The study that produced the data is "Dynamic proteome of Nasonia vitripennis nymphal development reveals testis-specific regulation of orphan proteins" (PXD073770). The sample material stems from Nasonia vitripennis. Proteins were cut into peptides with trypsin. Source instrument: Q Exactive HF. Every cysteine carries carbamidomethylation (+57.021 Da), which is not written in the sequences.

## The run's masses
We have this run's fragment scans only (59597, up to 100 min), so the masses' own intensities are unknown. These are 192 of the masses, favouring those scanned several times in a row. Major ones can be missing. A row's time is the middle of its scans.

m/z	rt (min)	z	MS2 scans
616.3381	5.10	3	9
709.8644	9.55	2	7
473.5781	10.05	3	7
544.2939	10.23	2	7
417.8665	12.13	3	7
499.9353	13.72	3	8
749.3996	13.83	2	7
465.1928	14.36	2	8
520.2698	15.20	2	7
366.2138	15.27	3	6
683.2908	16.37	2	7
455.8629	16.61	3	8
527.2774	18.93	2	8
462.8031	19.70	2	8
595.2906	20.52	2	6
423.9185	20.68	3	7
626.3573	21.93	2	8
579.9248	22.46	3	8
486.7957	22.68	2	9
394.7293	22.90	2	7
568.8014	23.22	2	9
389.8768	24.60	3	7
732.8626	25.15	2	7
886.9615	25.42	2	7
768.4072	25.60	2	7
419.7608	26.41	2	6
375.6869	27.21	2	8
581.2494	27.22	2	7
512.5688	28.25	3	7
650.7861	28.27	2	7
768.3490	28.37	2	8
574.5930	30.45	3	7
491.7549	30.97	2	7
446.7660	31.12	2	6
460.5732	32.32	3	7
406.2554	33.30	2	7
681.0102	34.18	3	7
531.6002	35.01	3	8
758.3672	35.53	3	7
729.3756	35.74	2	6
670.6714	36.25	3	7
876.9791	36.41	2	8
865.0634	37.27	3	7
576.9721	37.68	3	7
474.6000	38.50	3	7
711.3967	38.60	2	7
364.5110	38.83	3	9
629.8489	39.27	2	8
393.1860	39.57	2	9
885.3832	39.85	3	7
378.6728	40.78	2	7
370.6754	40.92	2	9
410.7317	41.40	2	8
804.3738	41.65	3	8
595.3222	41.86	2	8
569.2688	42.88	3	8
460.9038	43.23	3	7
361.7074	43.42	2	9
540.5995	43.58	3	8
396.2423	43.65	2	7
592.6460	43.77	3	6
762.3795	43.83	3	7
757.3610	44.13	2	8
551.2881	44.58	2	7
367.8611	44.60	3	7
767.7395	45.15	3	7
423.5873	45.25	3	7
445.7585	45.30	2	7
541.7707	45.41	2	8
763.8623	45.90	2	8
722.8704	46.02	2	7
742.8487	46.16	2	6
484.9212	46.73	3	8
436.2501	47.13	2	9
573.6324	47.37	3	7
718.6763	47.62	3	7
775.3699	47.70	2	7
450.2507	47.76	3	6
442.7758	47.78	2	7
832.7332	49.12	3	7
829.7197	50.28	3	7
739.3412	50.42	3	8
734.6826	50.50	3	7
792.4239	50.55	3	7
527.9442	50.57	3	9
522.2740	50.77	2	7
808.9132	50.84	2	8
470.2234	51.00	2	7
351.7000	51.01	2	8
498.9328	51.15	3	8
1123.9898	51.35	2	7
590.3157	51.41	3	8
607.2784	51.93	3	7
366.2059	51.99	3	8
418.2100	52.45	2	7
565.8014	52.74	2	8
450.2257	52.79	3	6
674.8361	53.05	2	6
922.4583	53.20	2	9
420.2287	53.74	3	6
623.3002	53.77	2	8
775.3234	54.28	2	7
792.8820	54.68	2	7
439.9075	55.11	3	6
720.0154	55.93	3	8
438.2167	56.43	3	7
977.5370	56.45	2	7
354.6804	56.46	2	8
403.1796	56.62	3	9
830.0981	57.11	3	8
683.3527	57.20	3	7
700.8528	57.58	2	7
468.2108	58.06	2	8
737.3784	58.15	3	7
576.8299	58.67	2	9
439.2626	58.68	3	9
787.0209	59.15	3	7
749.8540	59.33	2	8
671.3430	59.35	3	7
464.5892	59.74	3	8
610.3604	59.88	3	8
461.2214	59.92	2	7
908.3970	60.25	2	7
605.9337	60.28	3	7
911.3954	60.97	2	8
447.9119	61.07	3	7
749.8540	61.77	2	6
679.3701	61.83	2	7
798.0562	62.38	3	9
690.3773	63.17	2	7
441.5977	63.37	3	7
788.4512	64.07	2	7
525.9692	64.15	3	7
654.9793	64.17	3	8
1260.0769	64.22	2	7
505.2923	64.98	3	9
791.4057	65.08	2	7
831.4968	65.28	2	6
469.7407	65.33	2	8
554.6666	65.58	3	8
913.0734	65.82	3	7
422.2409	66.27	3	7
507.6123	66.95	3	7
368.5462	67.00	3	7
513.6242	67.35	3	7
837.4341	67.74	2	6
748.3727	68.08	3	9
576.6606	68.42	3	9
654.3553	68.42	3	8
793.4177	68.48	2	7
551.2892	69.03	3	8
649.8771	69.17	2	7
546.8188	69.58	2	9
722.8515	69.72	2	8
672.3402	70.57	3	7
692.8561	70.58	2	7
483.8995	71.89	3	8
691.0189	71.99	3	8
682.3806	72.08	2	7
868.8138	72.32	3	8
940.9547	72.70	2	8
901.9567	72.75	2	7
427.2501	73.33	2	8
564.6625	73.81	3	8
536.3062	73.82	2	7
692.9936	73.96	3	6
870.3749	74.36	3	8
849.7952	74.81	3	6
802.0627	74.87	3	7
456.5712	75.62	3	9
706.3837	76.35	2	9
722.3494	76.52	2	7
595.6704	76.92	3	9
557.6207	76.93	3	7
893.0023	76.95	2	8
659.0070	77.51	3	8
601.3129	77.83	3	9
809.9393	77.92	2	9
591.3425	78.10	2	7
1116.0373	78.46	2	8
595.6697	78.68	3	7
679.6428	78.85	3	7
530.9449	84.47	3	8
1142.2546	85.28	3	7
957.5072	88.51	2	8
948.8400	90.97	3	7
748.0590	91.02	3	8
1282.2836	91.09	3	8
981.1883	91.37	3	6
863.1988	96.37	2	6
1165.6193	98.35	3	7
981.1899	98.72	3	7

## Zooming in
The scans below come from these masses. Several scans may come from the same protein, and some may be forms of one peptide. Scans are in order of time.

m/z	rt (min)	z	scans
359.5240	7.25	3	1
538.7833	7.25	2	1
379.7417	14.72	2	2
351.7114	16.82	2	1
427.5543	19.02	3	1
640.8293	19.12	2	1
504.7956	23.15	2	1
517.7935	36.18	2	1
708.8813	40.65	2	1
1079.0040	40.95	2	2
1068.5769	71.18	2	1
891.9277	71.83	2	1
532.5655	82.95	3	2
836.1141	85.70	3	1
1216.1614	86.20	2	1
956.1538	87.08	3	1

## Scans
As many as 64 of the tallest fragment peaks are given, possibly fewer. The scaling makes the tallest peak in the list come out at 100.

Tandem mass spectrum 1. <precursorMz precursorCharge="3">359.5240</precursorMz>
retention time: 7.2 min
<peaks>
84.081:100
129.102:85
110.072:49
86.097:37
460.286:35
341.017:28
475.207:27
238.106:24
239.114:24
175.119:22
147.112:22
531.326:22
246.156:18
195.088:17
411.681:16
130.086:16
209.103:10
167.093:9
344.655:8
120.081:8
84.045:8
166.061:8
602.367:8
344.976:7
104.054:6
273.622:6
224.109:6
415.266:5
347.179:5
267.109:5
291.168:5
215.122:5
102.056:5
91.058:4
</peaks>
Peak assignments:
- y1 +R, 175.119
- y2 +A, 246.156
- y4 +TI, 460.286
- y5 +A, 531.326
- y6 +A, 602.367
- b2 +AH, 209.103
- b4 +EH, 475.207
- b4++, 238.106
- b5++ +A, 273.622
- imm E-H2O, 84.045
- imm L/I, 86.097
- imm E, 102.056
- imm H, 110.072
What it could be: {"AHEHAATIAR": "99%"}

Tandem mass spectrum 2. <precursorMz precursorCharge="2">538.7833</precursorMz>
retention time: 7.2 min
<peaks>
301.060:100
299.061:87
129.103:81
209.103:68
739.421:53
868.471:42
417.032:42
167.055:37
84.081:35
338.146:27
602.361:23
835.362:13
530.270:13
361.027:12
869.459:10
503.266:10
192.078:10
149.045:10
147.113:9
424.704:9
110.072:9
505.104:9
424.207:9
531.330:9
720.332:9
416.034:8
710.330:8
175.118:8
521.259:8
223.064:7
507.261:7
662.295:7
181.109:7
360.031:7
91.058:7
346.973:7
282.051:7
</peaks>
The same neutral mass as scan 1, in a different charge state and at about the same time. Shared peaks include that scan's b2, y1, y5 and y6.
Peak assignments:
- y1 +R, 175.118
- y5, 531.330
- y6 +A, 602.361
- y7 +H, 739.421
- y8 +E, 868.471
- y9++ +H, 503.266
- b2 +AH, 209.103
- b3 +E, 338.146
- a2, 181.109
- precursor-NH3++, 530.270
- imm H, 110.072
What it could be: {"AHEHAATIAR": "99%"}

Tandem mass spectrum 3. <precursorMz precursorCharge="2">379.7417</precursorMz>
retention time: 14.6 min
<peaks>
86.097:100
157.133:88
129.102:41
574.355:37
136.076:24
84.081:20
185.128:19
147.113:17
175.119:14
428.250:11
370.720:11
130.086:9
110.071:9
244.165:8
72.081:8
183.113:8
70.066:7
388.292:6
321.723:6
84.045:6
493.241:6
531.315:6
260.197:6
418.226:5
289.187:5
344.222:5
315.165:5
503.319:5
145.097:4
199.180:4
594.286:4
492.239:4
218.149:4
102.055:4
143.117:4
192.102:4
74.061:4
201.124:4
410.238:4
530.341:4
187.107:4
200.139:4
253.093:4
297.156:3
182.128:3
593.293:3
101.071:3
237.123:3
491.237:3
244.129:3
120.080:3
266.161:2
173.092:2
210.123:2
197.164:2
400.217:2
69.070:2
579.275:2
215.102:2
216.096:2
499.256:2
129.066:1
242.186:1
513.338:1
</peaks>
Peak assignments:
- y1 +K, 147.113
- y2 +I, 260.197
- y3 +K, 388.292
- y4 +D, 503.319
- y5 +A, 574.355
- y6++ +I, 344.222
- b2 +AI, 185.128
- y1-H2O, 129.102
- y1-NH3, 130.086
- y2-H2O, 242.186
- a2, 157.133
- int(DK), 244.129
- int(ADK), 315.165
- int(IADK), 428.250
- imm K-NH3, 84.081
- imm L/I, 86.097
What it could be: {"AIADKIK": "99%"}

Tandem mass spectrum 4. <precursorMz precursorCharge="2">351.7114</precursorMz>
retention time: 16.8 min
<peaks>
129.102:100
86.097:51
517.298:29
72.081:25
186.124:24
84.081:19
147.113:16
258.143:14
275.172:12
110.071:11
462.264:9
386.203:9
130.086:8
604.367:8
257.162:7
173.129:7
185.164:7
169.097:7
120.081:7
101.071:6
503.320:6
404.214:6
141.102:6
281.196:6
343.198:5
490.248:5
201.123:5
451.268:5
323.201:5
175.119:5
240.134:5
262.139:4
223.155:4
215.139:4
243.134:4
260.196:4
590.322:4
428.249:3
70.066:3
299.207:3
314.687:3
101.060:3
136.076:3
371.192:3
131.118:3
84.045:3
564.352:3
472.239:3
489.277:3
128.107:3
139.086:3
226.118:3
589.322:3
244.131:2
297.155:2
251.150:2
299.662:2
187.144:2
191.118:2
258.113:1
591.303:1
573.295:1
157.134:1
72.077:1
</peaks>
Peak assignments:
- y1 +K, 147.113
- y2 +D, 262.139
- y5 +GVV, 517.298
- b2 +KG, 186.124
- y1-H2O, 129.102
- y1-NH3, 130.086
- y2-H2O, 244.131
- b2-NH3, 169.097
- b3-NH3, 226.118
- precursor-NH3++, 343.198
- int(GVVD), 371.192
- imm V, 72.081
- imm K-NH3, 84.081
What it could be: {"KGGVVDK": "75%", "GKGVVDK": "5%"}

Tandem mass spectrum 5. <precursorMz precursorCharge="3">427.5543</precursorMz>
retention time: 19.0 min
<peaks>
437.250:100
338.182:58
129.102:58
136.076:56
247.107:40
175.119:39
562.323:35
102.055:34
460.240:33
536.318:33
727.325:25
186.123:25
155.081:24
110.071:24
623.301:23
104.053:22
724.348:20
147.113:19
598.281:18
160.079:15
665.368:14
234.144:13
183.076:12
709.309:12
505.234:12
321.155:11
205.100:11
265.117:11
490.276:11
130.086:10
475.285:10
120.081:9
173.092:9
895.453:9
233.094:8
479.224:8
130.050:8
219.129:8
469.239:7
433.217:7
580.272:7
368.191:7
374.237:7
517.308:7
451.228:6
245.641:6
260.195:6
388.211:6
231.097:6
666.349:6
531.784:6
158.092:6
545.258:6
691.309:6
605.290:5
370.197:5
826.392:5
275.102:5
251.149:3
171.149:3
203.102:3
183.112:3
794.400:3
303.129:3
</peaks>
Peak assignments:
- y1 +R, 175.119
- y2 +Y, 338.182
- y3 +V, 437.250
- y3++, 219.129
- y4 +V, 536.318
- y6 +EE, 794.400
- y7 +T, 895.453
- y1-NH3, 158.092
- y2-NH3, 321.155
- y9-H2O++, 531.784
- b2-H2O, 183.076
- b4-H2O, 368.191
- b5-H2O, 469.239
- b6-H2O, 598.281
- b7-H2O, 727.325
- b8-H2O, 826.392
- b10-NH3++, 545.258
- a1, 102.055
- a2, 173.092
- int(GK), 186.123
- int(TE-CO), 203.102
- int(TE), 231.097
- imm Y, 136.076
What it could be: {"EAGKTEEVVYR": "99%"}

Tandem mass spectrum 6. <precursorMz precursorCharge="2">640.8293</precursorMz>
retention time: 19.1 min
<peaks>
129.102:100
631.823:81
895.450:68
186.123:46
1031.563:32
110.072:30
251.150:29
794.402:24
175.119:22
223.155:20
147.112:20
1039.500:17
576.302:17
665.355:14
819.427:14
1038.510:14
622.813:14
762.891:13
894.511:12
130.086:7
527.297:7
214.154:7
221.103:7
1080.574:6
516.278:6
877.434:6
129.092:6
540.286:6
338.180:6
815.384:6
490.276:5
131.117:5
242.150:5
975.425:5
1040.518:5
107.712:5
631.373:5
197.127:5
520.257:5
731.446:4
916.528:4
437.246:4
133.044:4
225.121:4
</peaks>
Same neutral mass as scan 5, at another charge and at about the same time. The peaks in common include that scan's y1, y2, y3, y6 and y7.
Peak assignments:
- y1 +R, 175.119
- y2 +Y, 338.180
- y3 +V, 437.246
- y5 +EV, 665.355
- y6 +E, 794.402
- y7 +T, 895.450
- y9 +GK, 1080.574
- y10++ +A, 576.302
- y7-H2O, 877.434
- precursor-H2O++, 631.823
What it could be: {"EAGKTEEVVYR": "99%"}

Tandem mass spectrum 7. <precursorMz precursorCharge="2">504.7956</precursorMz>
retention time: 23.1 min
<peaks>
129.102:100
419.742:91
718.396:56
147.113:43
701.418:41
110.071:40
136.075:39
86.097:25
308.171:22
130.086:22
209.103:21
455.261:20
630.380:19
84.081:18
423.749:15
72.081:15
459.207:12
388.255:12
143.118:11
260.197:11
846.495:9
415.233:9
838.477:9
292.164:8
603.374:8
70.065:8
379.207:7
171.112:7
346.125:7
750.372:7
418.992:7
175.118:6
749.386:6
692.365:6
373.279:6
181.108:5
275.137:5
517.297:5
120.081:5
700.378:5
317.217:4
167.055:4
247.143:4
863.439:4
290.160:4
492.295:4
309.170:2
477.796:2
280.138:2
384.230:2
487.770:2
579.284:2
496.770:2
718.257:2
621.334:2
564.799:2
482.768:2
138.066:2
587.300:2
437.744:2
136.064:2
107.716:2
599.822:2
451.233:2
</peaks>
Peak assignments:
- y1 +K, 147.113
- y2 +L, 260.197
- y3 +G, 317.217
- y4 +A, 388.255
- y5 +E, 517.297
- y6 +L, 630.380
- y7 +A, 701.418
- y8 +H, 838.477
- y8++, 419.742
- y9++ +A, 455.261
- b2 +VA, 171.112
- b3 +H, 308.171
- b4 +A, 379.207
- b5 +L, 492.295
- b6 +E, 621.334
- b7 +A, 692.365
- b8 +G, 749.386
- y1-H2O, 129.102
- y1-NH3, 130.086
- b3-H2O, 290.160
- a2, 143.118
- int(AH-CO), 181.108
- int(AH), 209.103
- int(AHA), 280.138
- imm V, 72.081
- imm K-NH3, 84.081
- imm L/I, 86.097
- imm H, 110.071
What it could be: {"VAHALEAGLK": "99%"}
Looks chimeric with: YKDTELIK (2+, m/z 505.28): b2 292.164, y3 373.279, y5 603.374, y6 718.396, y7 846.495

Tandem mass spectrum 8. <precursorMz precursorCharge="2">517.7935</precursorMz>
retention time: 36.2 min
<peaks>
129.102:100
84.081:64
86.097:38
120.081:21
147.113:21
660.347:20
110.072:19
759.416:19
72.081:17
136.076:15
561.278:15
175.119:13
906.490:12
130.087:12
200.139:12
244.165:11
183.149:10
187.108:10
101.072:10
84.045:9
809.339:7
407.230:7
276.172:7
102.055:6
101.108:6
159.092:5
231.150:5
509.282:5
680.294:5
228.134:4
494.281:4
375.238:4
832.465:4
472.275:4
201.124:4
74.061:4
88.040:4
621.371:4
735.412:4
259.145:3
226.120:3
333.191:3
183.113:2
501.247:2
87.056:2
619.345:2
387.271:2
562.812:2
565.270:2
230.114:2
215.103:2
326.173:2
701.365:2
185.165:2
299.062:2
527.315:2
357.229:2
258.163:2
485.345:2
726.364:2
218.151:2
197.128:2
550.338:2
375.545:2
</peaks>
Peak assignments:
- y1 +K, 147.113
- y2 +W, 333.191
- y5 +GGN, 561.278
- y6 +V, 660.347
- y7 +V, 759.416
- y8 +F, 906.490
- b2 +KF, 276.172
- b3 +V, 375.238
- y1-H2O, 129.102
- y1-NH3, 130.087
- b2-H2O, 258.163
- b2-NH3, 259.145
- b3-H2O, 357.229
- a1, 101.108
- precursor-NH3++, 509.282
- imm V, 72.081
- imm K-NH3, 84.081
- imm N, 87.056
- imm F, 120.081
- imm W, 159.092
What it could be: {"KFVVGGNWK": "99%"}

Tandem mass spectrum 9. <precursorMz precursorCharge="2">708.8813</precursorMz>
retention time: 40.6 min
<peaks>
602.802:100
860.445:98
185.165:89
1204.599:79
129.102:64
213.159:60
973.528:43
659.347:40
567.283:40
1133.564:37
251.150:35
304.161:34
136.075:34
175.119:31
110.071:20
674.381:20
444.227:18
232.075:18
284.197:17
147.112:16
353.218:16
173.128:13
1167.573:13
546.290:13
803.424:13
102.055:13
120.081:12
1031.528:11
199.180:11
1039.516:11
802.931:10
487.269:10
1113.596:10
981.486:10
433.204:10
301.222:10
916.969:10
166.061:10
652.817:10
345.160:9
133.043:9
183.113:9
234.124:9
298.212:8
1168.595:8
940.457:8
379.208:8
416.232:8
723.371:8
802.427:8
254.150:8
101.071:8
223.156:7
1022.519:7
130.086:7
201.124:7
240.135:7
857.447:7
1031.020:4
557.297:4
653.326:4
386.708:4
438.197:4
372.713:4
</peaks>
Peak assignments:
- y1 +R, 175.119
- y2 +E, 304.161
- y3 +E, 433.204
- y4 +L, 546.290
- y5 +K, 674.381
- y6 +E, 803.424
- y7 +G, 860.445
- y8 +I, 973.528
- y8++, 487.269
- y9 +C, 1133.564
- y9++, 567.283
- y10 +A, 1204.599
- y10++, 602.802
- y11++ +I, 659.347
- b2 +VI, 213.159
- b3 +A, 284.197
- b4 +C, 444.227
- b10, 1113.596
- b10++, 557.297
- a2, 185.165
- a4, 416.232
- int(AC), 232.075
- int(IAC), 345.160
- imm E, 102.055
- imm C(cam), 133.043
What it could be: {"VIACIGEKLEER": "99%"}

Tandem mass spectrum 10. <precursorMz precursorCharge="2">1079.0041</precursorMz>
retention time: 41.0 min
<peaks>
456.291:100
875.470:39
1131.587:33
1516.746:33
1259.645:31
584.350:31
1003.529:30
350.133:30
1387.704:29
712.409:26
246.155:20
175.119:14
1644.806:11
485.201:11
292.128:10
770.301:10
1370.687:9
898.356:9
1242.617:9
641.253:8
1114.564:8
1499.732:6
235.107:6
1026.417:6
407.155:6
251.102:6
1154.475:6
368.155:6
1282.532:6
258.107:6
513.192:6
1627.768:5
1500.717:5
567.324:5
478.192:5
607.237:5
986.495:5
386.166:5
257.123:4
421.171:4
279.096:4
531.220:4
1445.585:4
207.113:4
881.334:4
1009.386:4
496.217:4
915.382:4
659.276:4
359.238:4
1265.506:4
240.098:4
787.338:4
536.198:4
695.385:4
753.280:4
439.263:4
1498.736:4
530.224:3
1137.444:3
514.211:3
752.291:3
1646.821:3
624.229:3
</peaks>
Peak assignments:
- y1 +R, 175.119
- y2 +A, 246.155
- y3 +I, 359.238
- y4 +P, 456.291
- y5 +Q, 584.350
- y6 +Q, 712.409
- y7 +Y, 875.470
- y8 +Q, 1003.529
- y9 +Q, 1131.587
- y10 +Q, 1259.645
- y11 +Q, 1387.704
- y12 +E, 1516.746
- y13 +Q, 1644.806
- b2 +YA, 235.107
- b3 +D, 350.133
- b4 +Y, 513.192
- b5 +Q, 641.253
- b6 +E, 770.301
- b7 +Q, 898.356
- b8 +Q, 1026.417
- b9 +Q, 1154.475
- b10 +Q, 1282.532
- b11 +Y, 1445.585
- y4-NH3, 439.263
- y5-NH3, 567.324
- y6-NH3, 695.385
- y8-NH3, 986.495
- y9-NH3, 1114.564
- y10-NH3, 1242.617
- y11-NH3, 1370.687
- y12-H2O, 1498.736
- y12-NH3, 1499.732
- y13-NH3, 1627.768
- b5-NH3, 624.229
- b6-H2O, 752.291
- b7-NH3, 881.334
- b8-NH3, 1009.386
- b9-NH3, 1137.444
- b10-NH3, 1265.506
- a2, 207.113
- a4, 485.201
- int(QE-H2O), 240.098
- int(DY-CO), 251.102
- int(QQ), 257.123
- int(QE), 258.107
- int(DY), 279.096
- int(YQ), 292.128
- int(QEQ-H2O), 368.155
- int(QEQ), 386.166
- int(DYQ), 407.155
- int(YQE), 421.171
- int(ADYQ), 478.192
- int(DYQE), 536.198
What it could be: {"YADYQEQQQQYQQPIAR": "90%"}

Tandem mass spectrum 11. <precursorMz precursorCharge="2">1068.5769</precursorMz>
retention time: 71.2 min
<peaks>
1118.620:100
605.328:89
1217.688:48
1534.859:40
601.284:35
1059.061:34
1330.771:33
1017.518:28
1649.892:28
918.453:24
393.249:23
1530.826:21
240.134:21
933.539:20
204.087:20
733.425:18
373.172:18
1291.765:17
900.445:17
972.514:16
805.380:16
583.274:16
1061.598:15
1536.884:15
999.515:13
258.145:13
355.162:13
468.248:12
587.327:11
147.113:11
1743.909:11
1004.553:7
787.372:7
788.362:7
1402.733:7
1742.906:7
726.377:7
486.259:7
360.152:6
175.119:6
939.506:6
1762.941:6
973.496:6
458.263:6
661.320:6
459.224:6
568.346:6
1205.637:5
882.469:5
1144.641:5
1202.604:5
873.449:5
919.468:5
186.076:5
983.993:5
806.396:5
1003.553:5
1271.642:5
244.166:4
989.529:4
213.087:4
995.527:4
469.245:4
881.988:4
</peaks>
Peak assignments:
- y1 +K, 147.113
- y3 +FV, 393.249
- y5 +PD, 605.328
- y6 +K, 733.425
- y8 +SL, 933.539
- y10 +GA, 1061.598
- y11 +G, 1118.620
- y12 +V, 1217.688
- y13 +L, 1330.771
- y15 +GF, 1534.859
- y16 +D, 1649.892
- y17++ +I, 881.988
- y18++ +D, 939.506
- y19++ +K, 1003.553
- b2 +EK, 258.145
- b3 +D, 373.172
- b4 +I, 486.259
- b5 +D, 601.284
- b7 +GF, 805.380
- b8 +L, 918.453
- b9 +V, 1017.518
- b12 +GGA, 1202.604
- b14 +SL, 1402.733
- b15 +K, 1530.826
- b17 +PD, 1742.906
- b2-H2O, 240.134
- b3-H2O, 355.162
- b4-H2O, 468.248
- b5-H2O, 583.274
- b7-H2O, 787.372
- b8-H2O, 900.445
- b9-H2O, 999.515
- a4, 458.263
- a9, 989.529
- precursor-H2O++, 1059.061
- int(PD), 213.087
- int(PDFV), 459.224
- b17 isotope, 1743.909
What it could be: {"EKDIDGFLVGGASLKPDFVK with an M+1 precursor": "99%"}

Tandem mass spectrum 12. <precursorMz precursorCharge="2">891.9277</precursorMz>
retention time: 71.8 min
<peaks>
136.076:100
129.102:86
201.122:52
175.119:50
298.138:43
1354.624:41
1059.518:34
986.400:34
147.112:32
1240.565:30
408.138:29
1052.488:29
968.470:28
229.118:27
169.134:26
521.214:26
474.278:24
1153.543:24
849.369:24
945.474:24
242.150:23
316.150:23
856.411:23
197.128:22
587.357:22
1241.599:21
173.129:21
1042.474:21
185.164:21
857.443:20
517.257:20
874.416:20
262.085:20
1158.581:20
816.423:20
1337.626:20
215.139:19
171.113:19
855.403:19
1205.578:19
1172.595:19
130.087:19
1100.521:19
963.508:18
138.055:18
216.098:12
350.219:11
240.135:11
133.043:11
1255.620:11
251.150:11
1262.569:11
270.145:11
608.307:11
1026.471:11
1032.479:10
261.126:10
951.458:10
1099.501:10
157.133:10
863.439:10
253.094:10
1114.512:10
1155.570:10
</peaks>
Peak assignments:
- y1 +K, 147.112
- y5, 608.307
- y8 +DDI, 951.458
- y9 +T, 1052.488
- y10 +T, 1153.543
- y11 +S, 1240.565
- y12 +N, 1354.624
- b2 +DL, 229.118
- b3 +S, 316.150
- y1-H2O, 129.102
- y1-NH3, 130.087
- b3-H2O, 298.138
- a2, 201.122
- imm C(cam), 133.043
What it could be: {"DLSLNSTTDDITSCIK": "99%"}

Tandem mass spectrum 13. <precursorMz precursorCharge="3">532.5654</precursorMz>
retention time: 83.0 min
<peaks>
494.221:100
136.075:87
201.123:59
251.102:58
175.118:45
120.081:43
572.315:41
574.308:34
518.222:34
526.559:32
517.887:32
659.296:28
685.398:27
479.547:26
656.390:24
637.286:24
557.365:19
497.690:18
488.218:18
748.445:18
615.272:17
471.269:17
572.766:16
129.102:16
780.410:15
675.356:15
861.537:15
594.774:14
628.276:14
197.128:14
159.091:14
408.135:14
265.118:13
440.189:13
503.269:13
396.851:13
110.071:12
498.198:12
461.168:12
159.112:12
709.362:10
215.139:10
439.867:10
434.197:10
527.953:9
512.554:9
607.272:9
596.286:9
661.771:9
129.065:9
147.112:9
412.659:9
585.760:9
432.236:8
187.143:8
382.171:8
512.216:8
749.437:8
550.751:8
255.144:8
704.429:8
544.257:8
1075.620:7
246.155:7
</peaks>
Peak assignments: nothing assigned
What it could be: no reliable match

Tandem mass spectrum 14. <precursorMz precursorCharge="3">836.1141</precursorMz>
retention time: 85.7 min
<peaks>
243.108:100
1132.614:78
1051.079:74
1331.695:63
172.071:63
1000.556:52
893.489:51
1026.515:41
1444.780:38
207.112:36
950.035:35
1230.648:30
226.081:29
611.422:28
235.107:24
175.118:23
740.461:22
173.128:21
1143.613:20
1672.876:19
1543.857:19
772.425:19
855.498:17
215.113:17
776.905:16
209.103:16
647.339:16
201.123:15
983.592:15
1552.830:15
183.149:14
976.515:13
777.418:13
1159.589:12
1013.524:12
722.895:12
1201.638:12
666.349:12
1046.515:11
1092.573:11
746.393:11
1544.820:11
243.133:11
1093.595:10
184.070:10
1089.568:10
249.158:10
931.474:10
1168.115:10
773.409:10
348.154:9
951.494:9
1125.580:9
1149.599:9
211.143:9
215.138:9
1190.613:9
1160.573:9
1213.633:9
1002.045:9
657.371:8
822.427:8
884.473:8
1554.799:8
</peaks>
Peak assignments:
- y1 +R, 175.118
- y5, 611.422
- y6 +E, 740.461
- y7 +D, 855.498
- y8 +K, 983.592
- y9 +C, 1143.613
- y10 +S, 1230.648
- y11 +T, 1331.695
- y11++, 666.349
- y12 +I, 1444.780
- y12++, 722.895
- y13 +V, 1543.857
- y13++, 772.425
- y14 +E, 1672.876
- y15++ +L, 893.489
- y16++ +L, 950.035
- y17++ +T, 1000.556
- y18++ +T, 1051.079
- y19++ +Y, 1132.614
- y20++ +A, 1168.115
- b2 +NG, 172.071
- b3 +A, 243.108
- y10-NH3, 1213.633
- y15-H2O++, 884.473
- b3-NH3, 226.081
- a3, 215.113
- int(PL-CO), 183.149
- int(AY-CO), 207.112
- int(PL), 211.143
- int(TL), 215.138
- int(AY), 235.107
- int(LE), 243.133
What it could be: {"NGAYTTLLEVITSCKDEPLLLR": "99%"}

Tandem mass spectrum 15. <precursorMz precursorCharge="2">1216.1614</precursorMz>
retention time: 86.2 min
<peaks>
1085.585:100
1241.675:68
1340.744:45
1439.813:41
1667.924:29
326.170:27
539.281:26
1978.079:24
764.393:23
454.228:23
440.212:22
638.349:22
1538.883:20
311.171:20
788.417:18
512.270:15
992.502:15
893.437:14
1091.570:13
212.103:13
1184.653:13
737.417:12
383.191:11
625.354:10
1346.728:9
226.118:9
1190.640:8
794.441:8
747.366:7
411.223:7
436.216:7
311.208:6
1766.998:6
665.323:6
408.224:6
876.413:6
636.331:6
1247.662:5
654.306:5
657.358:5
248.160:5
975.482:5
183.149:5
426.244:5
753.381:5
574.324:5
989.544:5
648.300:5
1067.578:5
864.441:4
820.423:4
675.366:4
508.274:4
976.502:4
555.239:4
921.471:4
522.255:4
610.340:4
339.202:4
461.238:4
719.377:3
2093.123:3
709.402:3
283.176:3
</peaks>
Peak assignments:
- y2 +TK, 248.160
- y3 +Y, 411.223
- y4 +T, 512.270
- y5 +L, 625.354
- y6 +Y, 788.417
- y9 +PSI, 1085.585
- y10 +V, 1184.653
- y11 +G, 1241.675
- y12 +V, 1340.744
- y13 +V, 1439.813
- y14 +V, 1538.883
- y15 +E, 1667.924
- y16 +V, 1766.998
- y18 +PN, 1978.079
- y18++, 989.544
- y19 +D, 2093.123
- b3 +AGP, 226.118
- b4 +L, 339.202
- b5 +D, 454.228
- b7 +PN, 665.323
- b8 +V, 764.393
- b9 +E, 893.437
- b10 +V, 992.502
- b11 +V, 1091.570
- b12 +V, 1190.640
- b13 +G, 1247.662
- b14 +V, 1346.728
- y9-H2O, 1067.578
- b5-H2O, 436.216
- b7-NH3, 648.300
- b8-NH3, 747.366
- b9-NH3, 876.413
- b10-NH3, 975.482
- a4, 311.208
- int(PN), 212.103
- int(PNV), 311.171
- int(PLD), 326.170
- int(GPLD), 383.191
- int(LDPN), 440.212
- int(PSIY), 461.238
- int(PNVEV), 539.281
- int(PSIYL), 574.324
- int(PLDPNV), 636.331
- int(PNVEVV), 638.349
- int(PSIYLT), 675.366
What it could be: {"AGPLDPNVEVVVGVPSIYLTYTK": "99%"}

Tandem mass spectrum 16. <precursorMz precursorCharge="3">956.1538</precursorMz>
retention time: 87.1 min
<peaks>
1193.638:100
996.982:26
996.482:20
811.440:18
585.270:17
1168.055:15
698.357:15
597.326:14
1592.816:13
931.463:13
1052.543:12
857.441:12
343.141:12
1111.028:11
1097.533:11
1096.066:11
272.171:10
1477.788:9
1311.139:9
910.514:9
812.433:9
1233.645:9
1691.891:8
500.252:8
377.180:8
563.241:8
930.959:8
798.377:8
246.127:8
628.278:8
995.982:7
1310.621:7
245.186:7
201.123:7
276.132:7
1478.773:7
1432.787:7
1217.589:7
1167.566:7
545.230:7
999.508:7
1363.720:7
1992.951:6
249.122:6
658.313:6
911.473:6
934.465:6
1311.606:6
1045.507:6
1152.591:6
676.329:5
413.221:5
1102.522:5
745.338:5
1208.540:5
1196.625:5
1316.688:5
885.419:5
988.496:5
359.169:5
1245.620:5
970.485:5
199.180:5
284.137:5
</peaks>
Peak assignments:
- y5, 585.270
- y6 +I, 698.357
- y7 +I, 811.440
- y8 +V, 910.514
- y10 +PW, 1193.638
- y10++, 597.326
- y13 +NGI, 1477.788
- y14 +D, 1592.816
- y15 +V, 1691.891
- y19++, 1052.543
- y20++ +S, 1096.066
- y21++ +I, 1152.591
- y23++ +GE, 1245.620
- b3 +GAF, 276.132
- b4 +T, 377.180
- b6 +GE, 563.241
- b7 +I, 676.329
- b10 +SPA, 931.463
- y5-H2O++, 284.137
- b4-H2O, 359.169
- b6-H2O, 545.230
- b7-H2O, 658.313
- b8-H2O, 745.338
- int(IS), 201.123
- int(FT), 249.122
- int(PAML), 413.221
What it could be: {"GAFTGEISPAMLVDNGIPWVIIGHSER": "99%"}

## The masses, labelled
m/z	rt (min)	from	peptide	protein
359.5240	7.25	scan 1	AHEHAATIAR	Armadillo repeat-containing protein 6 homolog (A0A7M7LLX3)
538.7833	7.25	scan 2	AHEHAATIAR	Armadillo repeat-containing protein 6 homolog (A0A7M7LLX3)
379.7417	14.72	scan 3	AIADKIK	Triosephosphate isomerase (A0A7M7IUE0)
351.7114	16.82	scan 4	KGGVVDK (uncertain)	Histone-lysine N-methyltransferase 2C (A0A7M7QXX8), if the peptide is right
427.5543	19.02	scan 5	EAGKTEEVVYR	Triosephosphate isomerase (A0A7M7IUE0)
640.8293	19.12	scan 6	EAGKTEEVVYR	Triosephosphate isomerase (A0A7M7IUE0)
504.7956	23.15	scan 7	VAHALEAGLK	Triosephosphate isomerase (A0A7M7IUE0)
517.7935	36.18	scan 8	KFVVGGNWK	Triosephosphate isomerase (A0A7M7IUE0)
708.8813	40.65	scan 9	VIACIGEKLEER	Triosephosphate isomerase (A0A7M7IUE0)
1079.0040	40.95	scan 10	YADYQEQQQQYQQPIAR	Uncharacterized protein (A0A7M7HIP3)
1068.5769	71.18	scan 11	EKDIDGFLVGGASLKPDFVK with an M+1 precursor	Triosephosphate isomerase (A0A7M7IUE0)
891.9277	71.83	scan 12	DLSLNSTTDDITSCIK	Armadillo repeat-containing protein 6 homolog (A0A7M7LLX3)
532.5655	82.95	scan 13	not assigned	-
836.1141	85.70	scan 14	NGAYTTLLEVITSCKDEPLLLR	Armadillo repeat-containing protein 6 homolog (A0A7M7LLX3)
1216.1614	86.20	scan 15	AGPLDPNVEVVVGVPSIYLTYTK	Triosephosphate isomerase (A0A7M7IUE0)
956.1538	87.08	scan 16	GAFTGEISPAMLVDNGIPWVIIGHSER	Triosephosphate isomerase (A0A7M7IUE0)

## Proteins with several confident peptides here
- Scans 1, 2, 12 and 14: 3 peptides of Armadillo repeat-containing protein 6 homolog (100119665, A0A7M7LLX3). These scans cover residues 49-64, 102-123 and 229-238 of its 460 residues.
- Scans 3, 5, 6, 7, 8, 9, 11, 15 and 16: 8 peptides of Triosephosphate isomerase (100114064, A0A7M7IUE0). These scans cover residues 4-12, 29-51, 71-97, 112-144, 148-154 and 222-241 of its 247 residues.